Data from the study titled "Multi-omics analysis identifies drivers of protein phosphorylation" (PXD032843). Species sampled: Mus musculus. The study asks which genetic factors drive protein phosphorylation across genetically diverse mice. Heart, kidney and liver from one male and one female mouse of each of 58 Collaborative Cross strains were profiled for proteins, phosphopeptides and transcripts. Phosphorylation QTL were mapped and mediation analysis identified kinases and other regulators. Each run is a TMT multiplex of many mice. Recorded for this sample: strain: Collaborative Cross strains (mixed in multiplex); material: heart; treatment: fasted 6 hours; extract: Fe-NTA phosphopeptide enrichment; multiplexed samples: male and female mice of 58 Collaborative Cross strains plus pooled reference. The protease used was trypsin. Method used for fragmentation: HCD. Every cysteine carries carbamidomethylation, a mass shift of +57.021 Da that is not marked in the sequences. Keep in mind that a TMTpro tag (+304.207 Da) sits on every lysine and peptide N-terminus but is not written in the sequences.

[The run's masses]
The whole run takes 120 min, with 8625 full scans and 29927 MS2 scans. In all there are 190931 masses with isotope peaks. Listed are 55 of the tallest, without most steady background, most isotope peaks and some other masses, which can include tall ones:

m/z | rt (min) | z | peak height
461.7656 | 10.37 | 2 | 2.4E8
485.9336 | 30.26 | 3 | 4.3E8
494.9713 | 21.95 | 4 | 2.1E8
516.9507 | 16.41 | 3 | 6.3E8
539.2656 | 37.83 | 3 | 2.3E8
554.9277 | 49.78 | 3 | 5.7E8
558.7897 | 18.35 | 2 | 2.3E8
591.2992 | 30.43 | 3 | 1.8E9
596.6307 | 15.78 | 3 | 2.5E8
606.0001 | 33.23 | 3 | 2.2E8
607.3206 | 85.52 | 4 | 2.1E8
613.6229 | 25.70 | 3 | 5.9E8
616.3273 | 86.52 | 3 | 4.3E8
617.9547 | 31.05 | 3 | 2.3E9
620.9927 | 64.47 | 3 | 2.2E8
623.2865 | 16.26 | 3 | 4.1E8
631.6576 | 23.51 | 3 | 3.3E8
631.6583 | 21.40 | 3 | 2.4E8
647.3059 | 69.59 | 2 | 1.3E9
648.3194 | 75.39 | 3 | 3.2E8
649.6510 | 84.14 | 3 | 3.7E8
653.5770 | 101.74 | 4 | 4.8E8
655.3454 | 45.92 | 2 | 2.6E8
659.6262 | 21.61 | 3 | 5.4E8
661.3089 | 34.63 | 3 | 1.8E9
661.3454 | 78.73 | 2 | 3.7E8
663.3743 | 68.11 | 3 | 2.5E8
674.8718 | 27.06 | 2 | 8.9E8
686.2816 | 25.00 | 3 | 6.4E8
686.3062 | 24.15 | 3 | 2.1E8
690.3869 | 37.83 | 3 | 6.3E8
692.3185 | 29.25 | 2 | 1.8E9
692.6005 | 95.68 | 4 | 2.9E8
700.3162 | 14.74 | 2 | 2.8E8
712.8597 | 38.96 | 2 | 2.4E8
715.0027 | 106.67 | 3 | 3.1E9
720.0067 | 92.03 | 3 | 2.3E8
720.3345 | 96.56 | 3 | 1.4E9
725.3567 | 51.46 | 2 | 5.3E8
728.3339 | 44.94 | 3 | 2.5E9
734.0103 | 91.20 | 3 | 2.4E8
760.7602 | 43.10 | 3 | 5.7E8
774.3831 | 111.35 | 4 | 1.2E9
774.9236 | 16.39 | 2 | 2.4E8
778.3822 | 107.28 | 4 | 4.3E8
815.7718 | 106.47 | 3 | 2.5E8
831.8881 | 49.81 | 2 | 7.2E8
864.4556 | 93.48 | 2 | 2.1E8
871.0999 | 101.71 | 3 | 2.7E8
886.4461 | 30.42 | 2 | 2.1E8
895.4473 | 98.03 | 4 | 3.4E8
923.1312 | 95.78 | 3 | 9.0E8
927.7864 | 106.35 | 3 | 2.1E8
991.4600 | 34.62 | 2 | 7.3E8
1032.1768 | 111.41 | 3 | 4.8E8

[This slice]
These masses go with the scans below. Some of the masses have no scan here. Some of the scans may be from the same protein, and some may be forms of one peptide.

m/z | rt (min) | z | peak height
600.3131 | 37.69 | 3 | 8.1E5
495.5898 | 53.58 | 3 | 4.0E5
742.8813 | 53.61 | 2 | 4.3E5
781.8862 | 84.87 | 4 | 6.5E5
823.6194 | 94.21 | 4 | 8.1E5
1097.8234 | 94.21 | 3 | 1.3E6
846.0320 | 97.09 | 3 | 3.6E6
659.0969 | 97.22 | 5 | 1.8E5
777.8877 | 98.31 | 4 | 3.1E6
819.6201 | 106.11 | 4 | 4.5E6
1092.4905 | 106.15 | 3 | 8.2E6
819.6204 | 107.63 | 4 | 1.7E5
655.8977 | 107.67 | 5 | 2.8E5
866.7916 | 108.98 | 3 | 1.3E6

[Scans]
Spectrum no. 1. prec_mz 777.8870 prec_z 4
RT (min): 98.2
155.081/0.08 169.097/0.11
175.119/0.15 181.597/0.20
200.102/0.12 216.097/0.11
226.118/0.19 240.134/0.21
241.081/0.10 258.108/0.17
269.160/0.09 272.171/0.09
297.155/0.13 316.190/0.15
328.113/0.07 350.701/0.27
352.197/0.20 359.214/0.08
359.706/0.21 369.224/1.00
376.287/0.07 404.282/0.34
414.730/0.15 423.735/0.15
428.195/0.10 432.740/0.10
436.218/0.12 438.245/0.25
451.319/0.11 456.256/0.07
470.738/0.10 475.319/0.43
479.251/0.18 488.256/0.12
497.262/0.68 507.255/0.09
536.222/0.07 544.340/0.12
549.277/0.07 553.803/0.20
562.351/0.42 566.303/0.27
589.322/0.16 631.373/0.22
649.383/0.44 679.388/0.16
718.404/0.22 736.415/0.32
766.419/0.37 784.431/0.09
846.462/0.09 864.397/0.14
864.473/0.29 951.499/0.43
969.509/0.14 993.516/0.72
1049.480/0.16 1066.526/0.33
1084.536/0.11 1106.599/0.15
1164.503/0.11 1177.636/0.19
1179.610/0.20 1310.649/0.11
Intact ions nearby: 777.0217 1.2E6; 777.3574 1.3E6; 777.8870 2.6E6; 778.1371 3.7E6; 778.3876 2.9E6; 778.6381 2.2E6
Interpretation: VASSSQELAQVGPAAMLN(+0.98)GQS(+79.97)LQSPPR
Assignment confidence: 90%
Competing matches: nothing close
Protein: Synaptopodin 2-like protein (Synpo2l, Q8BWB1)
Identified fragments: internal-GP 155.081; internal-PA 169.097; y1+ 175.119; internal-AQ 200.102; internal-SQ 216.097; internal-GPA 226.118; internal-PAA 240.134; internal-QE 258.108; y2+ 272.171; internal-GPAA 297.155; y3-NH3+ 352.197; y3+ 369.224; a1+ 376.287; b1+ 404.282; y4-H2O+ 438.245; y4+ 456.256; b2+ 475.319; b3-H2O+ 544.340; b3+ 562.351; y5-H2O+ 566.303; b4-H2O+ 631.373; b4+ 649.383; y6-H2O+ 679.388; b5-H2O+ 718.404; b5+ 736.415; y7-H3PO4+ 766.419; b6-H2O+ 846.462; y7+ 864.397; b6+ 864.473; y9-H3PO4+ 951.499; b7+ 993.516; y9+ 1049.480; y10-H3PO4+ 1066.526; b8+ 1106.599; y10+ 1164.503; b9+ 1177.636; y11-H3PO4+ 1179.610; y12-H3PO4+ 1310.649

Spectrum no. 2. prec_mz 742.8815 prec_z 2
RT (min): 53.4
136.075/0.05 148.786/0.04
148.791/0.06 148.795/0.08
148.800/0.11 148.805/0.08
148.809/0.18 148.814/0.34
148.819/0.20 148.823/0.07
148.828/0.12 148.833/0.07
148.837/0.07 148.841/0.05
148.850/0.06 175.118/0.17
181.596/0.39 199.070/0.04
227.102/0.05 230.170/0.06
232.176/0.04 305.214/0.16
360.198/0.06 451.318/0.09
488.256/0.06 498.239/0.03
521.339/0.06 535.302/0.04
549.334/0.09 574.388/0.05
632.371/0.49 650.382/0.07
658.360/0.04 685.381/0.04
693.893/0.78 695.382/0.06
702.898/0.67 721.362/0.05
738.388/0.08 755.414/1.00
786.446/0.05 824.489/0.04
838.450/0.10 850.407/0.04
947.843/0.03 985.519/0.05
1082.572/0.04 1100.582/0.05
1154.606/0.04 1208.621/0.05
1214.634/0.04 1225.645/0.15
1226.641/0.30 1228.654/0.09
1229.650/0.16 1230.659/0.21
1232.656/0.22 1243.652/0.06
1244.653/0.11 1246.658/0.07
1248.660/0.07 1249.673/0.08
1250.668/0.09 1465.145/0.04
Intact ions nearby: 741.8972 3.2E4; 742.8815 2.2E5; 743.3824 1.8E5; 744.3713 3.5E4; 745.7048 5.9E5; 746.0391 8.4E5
Interpretation: PFT(+79.97)PGLQGQR
Assignment confidence: 99%
Competing matches: nothing close
Protein: Synaptopodin 2-like protein (Synpo2l, Q8BWB1)
Identified fragments: y1+ 175.118; cleaved tag 305.214; y3+ 360.198; y4+ 488.256; a2+ 521.339; b2+ 549.334; b3-H3PO4+ 632.371; y6+ 658.360; precursor-H3PO4++ 693.893; y7-NH3+ 738.388; y7+ 755.414; b5-H3PO4+ 786.446; y8-H3PO4+ 838.450; y9-H3PO4+ 985.519

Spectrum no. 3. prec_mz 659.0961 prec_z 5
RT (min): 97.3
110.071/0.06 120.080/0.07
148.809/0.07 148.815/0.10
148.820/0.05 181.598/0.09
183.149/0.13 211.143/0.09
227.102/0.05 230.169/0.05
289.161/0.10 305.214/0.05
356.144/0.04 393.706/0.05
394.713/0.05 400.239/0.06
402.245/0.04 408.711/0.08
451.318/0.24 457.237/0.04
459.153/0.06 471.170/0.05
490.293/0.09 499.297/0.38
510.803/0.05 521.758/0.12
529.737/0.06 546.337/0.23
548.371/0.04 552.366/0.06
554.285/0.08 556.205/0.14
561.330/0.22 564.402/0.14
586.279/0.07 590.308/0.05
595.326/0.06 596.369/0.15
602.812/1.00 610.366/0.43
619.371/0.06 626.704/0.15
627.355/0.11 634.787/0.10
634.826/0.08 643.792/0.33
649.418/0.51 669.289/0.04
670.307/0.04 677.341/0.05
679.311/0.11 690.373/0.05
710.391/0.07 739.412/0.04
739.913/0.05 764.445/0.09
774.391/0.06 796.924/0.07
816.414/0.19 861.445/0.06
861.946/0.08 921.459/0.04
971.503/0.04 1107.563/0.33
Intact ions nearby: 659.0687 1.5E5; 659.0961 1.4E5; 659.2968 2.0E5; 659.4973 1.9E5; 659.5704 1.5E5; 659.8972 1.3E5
Interpretation: AGGAES(+79.97)GPEEDALSLGAEACNFM(+15.99)QPLGGR
Assignment confidence: 90%
Competing matches: nothing close
Protein: Synaptopodin 2-like protein (Synpo2l, Q8BWB1)
Identified fragments: imm(F) 120.080; y3+ 289.161; cleaved tag 305.214; y4+ 402.245; b3+ 490.293; y5+ 499.297; b4+ 561.330; y6+ 627.355; b5+ 690.373; y7-CH4SO+ 710.391; y7+ 774.391; b7-H3PO4+ 816.414; y8+ 921.459; y9-CH4SO+ 971.503

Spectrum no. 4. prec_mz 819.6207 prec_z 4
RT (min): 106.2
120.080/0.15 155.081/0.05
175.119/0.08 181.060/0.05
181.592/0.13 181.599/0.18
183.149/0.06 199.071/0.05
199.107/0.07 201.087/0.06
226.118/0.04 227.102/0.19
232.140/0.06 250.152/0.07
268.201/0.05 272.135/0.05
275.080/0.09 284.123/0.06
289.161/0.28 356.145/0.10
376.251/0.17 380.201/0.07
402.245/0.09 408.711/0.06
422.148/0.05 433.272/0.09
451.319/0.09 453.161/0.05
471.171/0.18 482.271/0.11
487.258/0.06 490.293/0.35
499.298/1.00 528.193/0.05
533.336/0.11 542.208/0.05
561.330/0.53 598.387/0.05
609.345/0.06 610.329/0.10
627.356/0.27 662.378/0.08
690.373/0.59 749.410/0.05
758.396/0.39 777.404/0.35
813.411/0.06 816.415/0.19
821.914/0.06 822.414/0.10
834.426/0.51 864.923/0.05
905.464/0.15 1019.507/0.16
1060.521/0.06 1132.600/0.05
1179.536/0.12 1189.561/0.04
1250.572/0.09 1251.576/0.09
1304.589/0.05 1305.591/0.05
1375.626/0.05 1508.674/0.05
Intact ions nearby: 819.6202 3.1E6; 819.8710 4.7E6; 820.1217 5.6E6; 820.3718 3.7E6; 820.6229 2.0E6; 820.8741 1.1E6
Compared with scan 3, the neutral mass is about 15.99 Da lighter. Recurring here: scan 3's b3+, b4+, b5+, y3+, y4+, y5+ and y6+. Moved by the same mass: that scan's y7+ to 758.396, y8+ to 905.464.
Interpretation: AGGAESGPEEDALS(+79.97)LGAEACNFMQPLGGR
Assignment confidence: 99%
Competing matches: nothing close
Protein: Synaptopodin 2-like protein (Synpo2l, Q8BWB1)
Identified fragments: imm(F) 120.080; internal-GP 155.081; y1+ 175.119; internal-PE-CO 199.107; internal-AE 201.087; internal-QP 226.118; internal-PE 227.102; y2+ 232.140; y5++ 250.152; y3-NH3+ 272.135; internal-CN 275.080; internal-GPE 284.123; y3+ 289.161; internal-PEE 356.145; b1+ 376.251; y4+ 402.245; internal-CNF 422.148; b2+ 433.272; internal-PEED 471.171; y5-NH3+ 482.271; b3+ 490.293; y5+ 499.298; a4+ 533.336; internal-PEEDA 542.208; b4+ 561.330; y6-NH3+ 610.329; y6+ 627.356; a5+ 662.378; b5+ 690.373; a6+ 749.410; y7+ 758.396; b6+ 777.404; b7-H2O+ 816.415; b7+ 834.426; y8+ 905.464; y9+ 1019.507; b9+ 1060.521; y10+ 1179.536; b10+ 1189.561; y11+ 1250.572; y11+ isotope 1251.576; b11+ 1304.589; b11+ isotope 1305.591; b12+ 1375.626

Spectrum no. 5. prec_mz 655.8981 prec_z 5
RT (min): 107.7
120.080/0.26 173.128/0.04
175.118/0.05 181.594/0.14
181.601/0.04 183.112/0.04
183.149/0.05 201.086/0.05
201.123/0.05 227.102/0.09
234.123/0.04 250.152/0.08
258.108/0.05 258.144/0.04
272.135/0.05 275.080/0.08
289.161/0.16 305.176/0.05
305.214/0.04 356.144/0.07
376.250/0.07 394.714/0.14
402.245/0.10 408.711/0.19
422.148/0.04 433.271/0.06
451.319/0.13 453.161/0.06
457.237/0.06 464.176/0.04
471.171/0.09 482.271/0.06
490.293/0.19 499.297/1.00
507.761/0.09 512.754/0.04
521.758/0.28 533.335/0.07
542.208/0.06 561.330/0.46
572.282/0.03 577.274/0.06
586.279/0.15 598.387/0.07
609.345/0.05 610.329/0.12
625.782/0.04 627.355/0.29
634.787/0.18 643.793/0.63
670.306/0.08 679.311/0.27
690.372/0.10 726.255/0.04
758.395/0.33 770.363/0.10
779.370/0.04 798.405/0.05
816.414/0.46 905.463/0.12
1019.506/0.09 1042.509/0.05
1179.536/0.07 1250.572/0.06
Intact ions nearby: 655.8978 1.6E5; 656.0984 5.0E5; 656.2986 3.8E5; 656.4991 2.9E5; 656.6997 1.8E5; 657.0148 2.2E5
The same neutral mass as scan 4, in a different charge state. A modification may sit on another residue here, which would move the fragments between the two sites. The peaks in common include that scan's y5+, y5++, y6+, y7+, y8+, y9+, y10+ and y11+.
Interpretation: AGGAES(+79.97)GPEEDALSLGAEACNFMQPLGGR
Assignment confidence: 99%
Competing matches: nothing close
Protein: Synaptopodin 2-like protein (Synpo2l, Q8BWB1)
Identified fragments: imm(F) 120.080; internal-LS-CO 173.128; y1+ 175.118; internal-LS-H2O 183.112; internal-AE 201.086; internal-LS 201.123; internal-PE 227.102; y5++ 250.152; internal-GAE 258.108; internal-SLG 258.144; y3-NH3+ 272.135; internal-CN 275.080; y3+ 289.161; cleaved tag 305.214; internal-PEE 356.144; b1+ 376.250; y4+ 402.245; internal-CNF 422.148; b2+ 433.271; internal-PEED 471.171; y5-NH3+ 482.271; b3+ 490.293; y5+ 499.297; a4+ 533.335; internal-PEEDA 542.208; b4+ 561.330; y6-NH3+ 610.329; y6+ 627.355; b5+ 690.372; y7+ 758.395; b7-H3PO4+ 816.414; y8+ 905.463; y9+ 1019.506; b9-H3PO4+ 1042.509; y10+ 1179.536; y11+ 1250.572

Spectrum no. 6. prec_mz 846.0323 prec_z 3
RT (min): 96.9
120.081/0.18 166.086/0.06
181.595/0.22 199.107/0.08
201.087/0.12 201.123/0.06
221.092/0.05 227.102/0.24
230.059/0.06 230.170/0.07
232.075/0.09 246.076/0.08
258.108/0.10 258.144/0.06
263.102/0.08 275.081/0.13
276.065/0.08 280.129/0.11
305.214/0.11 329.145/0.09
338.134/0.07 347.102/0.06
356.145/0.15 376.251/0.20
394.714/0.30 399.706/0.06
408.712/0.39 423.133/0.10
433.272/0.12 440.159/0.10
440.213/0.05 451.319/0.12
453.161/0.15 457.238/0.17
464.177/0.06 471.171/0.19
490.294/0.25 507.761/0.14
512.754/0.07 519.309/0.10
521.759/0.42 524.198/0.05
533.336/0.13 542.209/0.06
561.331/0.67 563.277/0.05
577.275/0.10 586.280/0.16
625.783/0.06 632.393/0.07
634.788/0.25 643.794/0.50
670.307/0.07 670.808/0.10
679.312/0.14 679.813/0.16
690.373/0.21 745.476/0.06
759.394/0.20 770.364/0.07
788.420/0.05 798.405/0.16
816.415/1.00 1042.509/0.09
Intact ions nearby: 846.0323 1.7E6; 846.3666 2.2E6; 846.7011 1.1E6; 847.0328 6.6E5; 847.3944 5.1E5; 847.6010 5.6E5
Relative to scan 4, this peptide measures about 739.38 Da lighter. The peaks in common include that scan's b1+, b2+, b3+, b4+ and b5+. Moved by the same mass: scan 4's y8+ to 166.086 (y1+ here), y9+ to 280.129 (y2+ here), y10+ to 440.159 (y3+ here).
Interpretation: AGGAES(+79.97)GPEEDALSLGAEACNF
Assignment confidence: 99%
Competing matches: nothing close
Protein: Synaptopodin 2-like protein (Synpo2l, Q8BWB1)
Identified fragments: imm(F) 120.081; y1+ 166.086; internal-GAE 258.108; internal-SLG 258.144; y2-NH3+ 263.102; y2+ 280.129; cleaved tag 305.214; internal-GAEA 329.145; internal-PEE-H2O 338.134; internal-PEE 356.145; b1+ 376.251; y3-NH3+ 423.133; b2+ 433.272; y3+ 440.159; internal-PEED 471.171; b3+ 490.294; a4+ 533.336; internal-PEEDA 542.209; b4+ 561.331; b5+ 690.373; b6-H3PO4+ 759.394; b7-H3PO4+ 816.415; b9-H3PO4+ 1042.509

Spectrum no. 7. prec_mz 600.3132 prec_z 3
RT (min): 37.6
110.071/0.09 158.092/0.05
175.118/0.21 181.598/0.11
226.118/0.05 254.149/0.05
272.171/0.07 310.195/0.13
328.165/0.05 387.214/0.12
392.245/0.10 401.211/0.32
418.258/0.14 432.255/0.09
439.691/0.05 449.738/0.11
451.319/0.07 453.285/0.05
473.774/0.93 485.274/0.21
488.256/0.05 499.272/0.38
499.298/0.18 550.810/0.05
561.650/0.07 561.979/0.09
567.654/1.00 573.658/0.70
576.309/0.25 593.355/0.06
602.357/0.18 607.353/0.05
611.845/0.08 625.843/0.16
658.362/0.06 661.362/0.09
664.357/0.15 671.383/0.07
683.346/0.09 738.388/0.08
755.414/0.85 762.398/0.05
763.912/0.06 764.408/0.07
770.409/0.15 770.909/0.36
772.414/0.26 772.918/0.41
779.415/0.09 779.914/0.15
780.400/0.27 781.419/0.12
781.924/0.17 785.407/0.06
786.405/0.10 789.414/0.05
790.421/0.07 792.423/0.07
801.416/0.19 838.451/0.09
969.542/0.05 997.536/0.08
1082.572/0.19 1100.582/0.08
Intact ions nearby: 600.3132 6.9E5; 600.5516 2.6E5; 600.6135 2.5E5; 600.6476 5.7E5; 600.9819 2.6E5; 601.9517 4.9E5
Relative to scan 2, the neutral mass is about 314.17 Da heavier. Recurring here: that scan's y1+, y4+, y6+ and y7+.
Interpretation: SARPFT(+79.97)PGLQGQR
Assignment confidence: 99%
Competing matches: nothing close
Protein: Synaptopodin 2-like protein (Synpo2l, Q8BWB1)
Identified fragments: y1-NH3+ 158.092; y1+ 175.118; b3++ 310.195; b1+ 392.245; b5++ 432.255; b6-H3PO4++ 473.774; y4+ 488.256; b8-H3PO4++ 550.810; precursor-H3PO4+++ 567.654; b3-NH3+ 602.357; b9-H3PO4++ 607.353; y6+ 658.362; b10-H3PO4++ 671.383; y7-NH3+ 738.388; y7+ 755.414; y8-H3PO4+ 838.451; y10-H3PO4+ 1082.572

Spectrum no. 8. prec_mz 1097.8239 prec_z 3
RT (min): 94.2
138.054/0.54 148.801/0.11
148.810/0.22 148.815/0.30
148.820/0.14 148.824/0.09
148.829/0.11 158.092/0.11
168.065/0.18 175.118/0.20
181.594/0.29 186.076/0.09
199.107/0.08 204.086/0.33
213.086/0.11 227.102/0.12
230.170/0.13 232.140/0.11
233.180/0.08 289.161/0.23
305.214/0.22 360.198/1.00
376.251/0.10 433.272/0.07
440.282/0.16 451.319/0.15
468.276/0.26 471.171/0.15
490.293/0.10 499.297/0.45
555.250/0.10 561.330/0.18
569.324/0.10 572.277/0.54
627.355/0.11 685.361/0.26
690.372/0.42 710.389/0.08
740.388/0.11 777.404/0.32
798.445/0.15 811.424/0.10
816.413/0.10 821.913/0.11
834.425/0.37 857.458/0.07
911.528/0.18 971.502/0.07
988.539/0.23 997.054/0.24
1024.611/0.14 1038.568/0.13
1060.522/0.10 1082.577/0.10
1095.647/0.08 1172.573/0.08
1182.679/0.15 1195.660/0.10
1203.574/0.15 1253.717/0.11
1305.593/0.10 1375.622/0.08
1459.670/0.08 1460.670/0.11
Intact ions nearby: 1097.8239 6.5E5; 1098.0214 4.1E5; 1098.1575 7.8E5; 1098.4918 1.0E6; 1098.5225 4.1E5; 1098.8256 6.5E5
The same neutral mass as scan 3, at another charge, but 3 min earlier. A modification may sit on another residue here, which would move the fragments between the two sites. Shared peaks include that scan's b3+, b4+, b5+, y3+, y5+ and y6+.
Interpretation: AGGAESGPEEDALS(+79.97)LGAEACNFM(+15.99)QPLGGR
Assignment confidence: 99%
Competing matches: nothing close
Protein: Synaptopodin 2-like protein (Synpo2l, Q8BWB1)
Identified fragments: y1-NH3+ 158.092; y1+ 175.118; y2+ 232.140; y3+ 289.161; cleaved tag 305.214; b1+ 376.251; b2+ 433.272; internal-PEED 471.171; b3+ 490.293; y5+ 499.297; b4+ 561.330; y6+ 627.355; b5+ 690.372; y7-CH4SO+ 710.389; b6+ 777.404; b7-H2O+ 816.413; b7+ 834.425; y8-CH4SO+ 857.458; y9-CH4SO+ 971.502; b9+ 1060.522; b12+ 1375.622; y14-CH4SO+ 1459.670; y14-CH4SO+ isotope 1460.670

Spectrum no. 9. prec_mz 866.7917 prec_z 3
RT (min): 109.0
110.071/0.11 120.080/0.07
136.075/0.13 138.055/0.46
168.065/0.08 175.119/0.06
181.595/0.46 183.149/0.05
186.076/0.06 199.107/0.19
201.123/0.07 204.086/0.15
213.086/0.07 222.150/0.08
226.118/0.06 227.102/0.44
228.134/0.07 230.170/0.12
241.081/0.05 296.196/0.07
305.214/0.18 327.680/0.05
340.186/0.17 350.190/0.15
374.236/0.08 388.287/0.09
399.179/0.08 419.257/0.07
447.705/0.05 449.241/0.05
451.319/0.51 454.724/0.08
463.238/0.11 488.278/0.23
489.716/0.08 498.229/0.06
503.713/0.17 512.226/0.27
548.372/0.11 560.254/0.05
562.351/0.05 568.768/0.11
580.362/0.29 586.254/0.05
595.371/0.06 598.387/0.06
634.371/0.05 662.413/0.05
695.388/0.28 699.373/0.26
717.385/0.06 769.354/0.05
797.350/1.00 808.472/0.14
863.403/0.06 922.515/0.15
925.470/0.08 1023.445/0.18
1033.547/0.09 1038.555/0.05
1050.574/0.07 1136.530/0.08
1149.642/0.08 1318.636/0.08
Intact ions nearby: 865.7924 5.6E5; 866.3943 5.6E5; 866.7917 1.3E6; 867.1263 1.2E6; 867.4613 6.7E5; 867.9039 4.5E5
Interpretation: NS(+79.97)PNPELLSLVQNLDEK
Assignment confidence: 99%
Competing matches: nothing close
Protein: Synaptopodin 2-like protein (Synpo2l, Q8BWB1)
Identified fragments: internal-PE-CO 199.107; internal-LS 201.123; internal-PE 227.102; internal-VQ 228.134; cleaved tag 305.214; internal-PEL 340.186; b1+ 419.257; y1+ 451.319; b2-H3PO4+ 488.278; y2-H2O+ 562.351; y2+ 580.362; b2+ 586.254; y3+ 695.388; b4-H3PO4+ 699.373; a4+ 769.354; b4+ 797.350; y4+ 808.472; y5+ 922.515; b6-H3PO4+ 925.470; b6+ 1023.445; y6-NH3+ 1033.547; b7-H3PO4+ 1038.555; y6+ 1050.574; b7+ 1136.530; y7+ 1149.642; b9-H2O+ 1318.636

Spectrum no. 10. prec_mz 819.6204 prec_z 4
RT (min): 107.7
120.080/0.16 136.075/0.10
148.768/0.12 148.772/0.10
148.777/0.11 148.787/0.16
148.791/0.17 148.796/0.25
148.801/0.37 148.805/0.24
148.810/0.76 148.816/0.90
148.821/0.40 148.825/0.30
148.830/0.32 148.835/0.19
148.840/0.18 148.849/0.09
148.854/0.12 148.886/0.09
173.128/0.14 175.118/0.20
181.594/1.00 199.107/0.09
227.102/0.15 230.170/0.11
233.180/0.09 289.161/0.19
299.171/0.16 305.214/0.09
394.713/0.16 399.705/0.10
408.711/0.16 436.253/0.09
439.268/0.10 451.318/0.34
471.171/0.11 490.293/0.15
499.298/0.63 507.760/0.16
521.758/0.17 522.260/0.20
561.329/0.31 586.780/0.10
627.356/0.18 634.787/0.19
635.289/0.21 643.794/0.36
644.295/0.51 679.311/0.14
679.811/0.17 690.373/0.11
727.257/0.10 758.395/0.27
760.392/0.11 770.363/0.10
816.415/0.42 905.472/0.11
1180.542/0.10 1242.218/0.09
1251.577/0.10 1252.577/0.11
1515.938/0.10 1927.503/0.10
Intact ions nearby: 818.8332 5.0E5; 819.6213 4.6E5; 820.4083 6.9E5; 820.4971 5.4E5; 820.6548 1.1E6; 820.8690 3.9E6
Same precursor as scan 4. A modification may sit on another residue here, which would move the fragments between the two sites. Recurring here: scan 4's b4+, b5+, y1+, y3+, y5+, y6+, y7+ and y8+.
Interpretation: AGGAES(+79.97)GPEEDALSLGAEACNFMQPLGGR
Assignment confidence: 90%
Competing matches: nothing close
Protein: Synaptopodin 2-like protein (Synpo2l, Q8BWB1)
Identified fragments: imm(F) 120.080; y1+ 175.118; y3+ 289.161; cleaved tag 305.214; b3+ 490.293; y5+ 499.298; b4+ 561.329; y6+ 627.356; b5+ 690.373; y7+ 758.395; b7-H3PO4+ 816.415; y8+ 905.472

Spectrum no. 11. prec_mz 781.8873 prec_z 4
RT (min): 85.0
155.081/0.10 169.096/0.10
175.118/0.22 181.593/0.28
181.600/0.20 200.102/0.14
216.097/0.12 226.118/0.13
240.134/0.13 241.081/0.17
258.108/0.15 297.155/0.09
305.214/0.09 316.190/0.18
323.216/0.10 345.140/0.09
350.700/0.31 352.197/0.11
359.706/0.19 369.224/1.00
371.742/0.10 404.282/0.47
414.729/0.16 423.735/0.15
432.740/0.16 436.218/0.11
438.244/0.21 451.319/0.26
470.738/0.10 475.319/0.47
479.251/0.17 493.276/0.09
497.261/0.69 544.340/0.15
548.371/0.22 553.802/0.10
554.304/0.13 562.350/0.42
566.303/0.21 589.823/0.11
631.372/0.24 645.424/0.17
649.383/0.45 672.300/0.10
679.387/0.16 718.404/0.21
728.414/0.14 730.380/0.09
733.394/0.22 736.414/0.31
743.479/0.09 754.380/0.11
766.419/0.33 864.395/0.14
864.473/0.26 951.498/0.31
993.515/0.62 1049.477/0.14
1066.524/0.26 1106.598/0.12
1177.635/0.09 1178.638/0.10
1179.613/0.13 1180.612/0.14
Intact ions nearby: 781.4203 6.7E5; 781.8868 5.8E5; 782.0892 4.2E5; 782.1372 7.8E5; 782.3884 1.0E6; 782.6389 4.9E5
Relative to scan 1, the neutral mass is about 16.00 Da heavier. The peaks in common include scan 1's b6+, b7+, b8+, b9+, y1+, y3+, y7+ and y9+.
Interpretation: VASSSQELAQVGPAAM(+15.99)LN(+0.98)GQSLQS(+79.97)PPR
Assignment confidence: 85%
Competing matches: nothing close
Protein: Synaptopodin 2-like protein (Synpo2l, Q8BWB1)
Identified fragments: internal-GP 155.081; internal-PA 169.096; y1+ 175.118; internal-AQ 200.102; internal-SQ 216.097; internal-GPA 226.118; internal-PAA 240.134; internal-QE 258.108; internal-GPAA 297.155; cleaved tag 305.214; internal-SQE 345.140; y3-NH3+ 352.197; y3+ 369.224; b1+ 404.282; y4-H3PO4+ 438.244; b2+ 475.319; b3-H2O+ 544.340; b3+ 562.350; y5-H3PO4+ 566.303; b4-H2O+ 631.372; b4+ 649.383; y6-H3PO4+ 679.387; b5-H2O+ 718.404; b5+ 736.414; y7-H3PO4+ 766.419; y7+ 864.395; b6+ 864.473; y9-H3PO4+ 951.498; b7+ 993.515; y9+ 1049.477; b8+ 1106.598; b9+ 1177.635; b9+ isotope 1178.638; y11-H3PO4+ 1179.613; y11-H3PO4+ isotope 1180.612

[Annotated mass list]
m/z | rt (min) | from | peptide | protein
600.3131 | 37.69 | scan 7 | SARPFT(+79.97)PGLQGQR | Synpo2l
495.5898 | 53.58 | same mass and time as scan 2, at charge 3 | PFT(+79.97)PGLQGQR | Synpo2l
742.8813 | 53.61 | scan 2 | PFT(+79.97)PGLQGQR | Synpo2l
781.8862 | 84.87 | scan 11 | VASSSQELAQVGPAAM(+15.99)LN(+0.98)GQSLQS(+79.97)PPR | Synpo2l
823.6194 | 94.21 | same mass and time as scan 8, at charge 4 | AGGAESGPEEDALS(+79.97)LGAEACNFM(+15.99)QPLGGR | Synpo2l
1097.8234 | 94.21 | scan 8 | AGGAESGPEEDALS(+79.97)LGAEACNFM(+15.99)QPLGGR | Synpo2l
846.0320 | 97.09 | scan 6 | AGGAES(+79.97)GPEEDALSLGAEACNF | Synpo2l
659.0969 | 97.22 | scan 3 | AGGAES(+79.97)GPEEDALSLGAEACNFM(+15.99)QPLGGR | Synpo2l
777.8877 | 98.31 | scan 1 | VASSSQELAQVGPAAMLN(+0.98)GQS(+79.97)LQSPPR | Synpo2l
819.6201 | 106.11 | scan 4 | AGGAESGPEEDALS(+79.97)LGAEACNFMQPLGGR | Synpo2l
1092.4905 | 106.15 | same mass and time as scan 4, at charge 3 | AGGAESGPEEDALS(+79.97)LGAEACNFMQPLGGR | Synpo2l
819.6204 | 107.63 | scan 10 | AGGAES(+79.97)GPEEDALSLGAEACNFMQPLGGR | Synpo2l
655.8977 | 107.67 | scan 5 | AGGAES(+79.97)GPEEDALSLGAEACNFMQPLGGR | Synpo2l
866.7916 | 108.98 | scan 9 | NS(+79.97)PNPELLSLVQNLDEK | Synpo2l

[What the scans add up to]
- Scans 1, 2, 3, 4, 5, 6, 7, 8, 9, 10 and 11: 6 peptides of Synaptopodin 2-like protein (Synpo2l, Q8BWB1). These scans cover residues 395-421, 464-476, 643-659 and 662-690 of its 975 residues.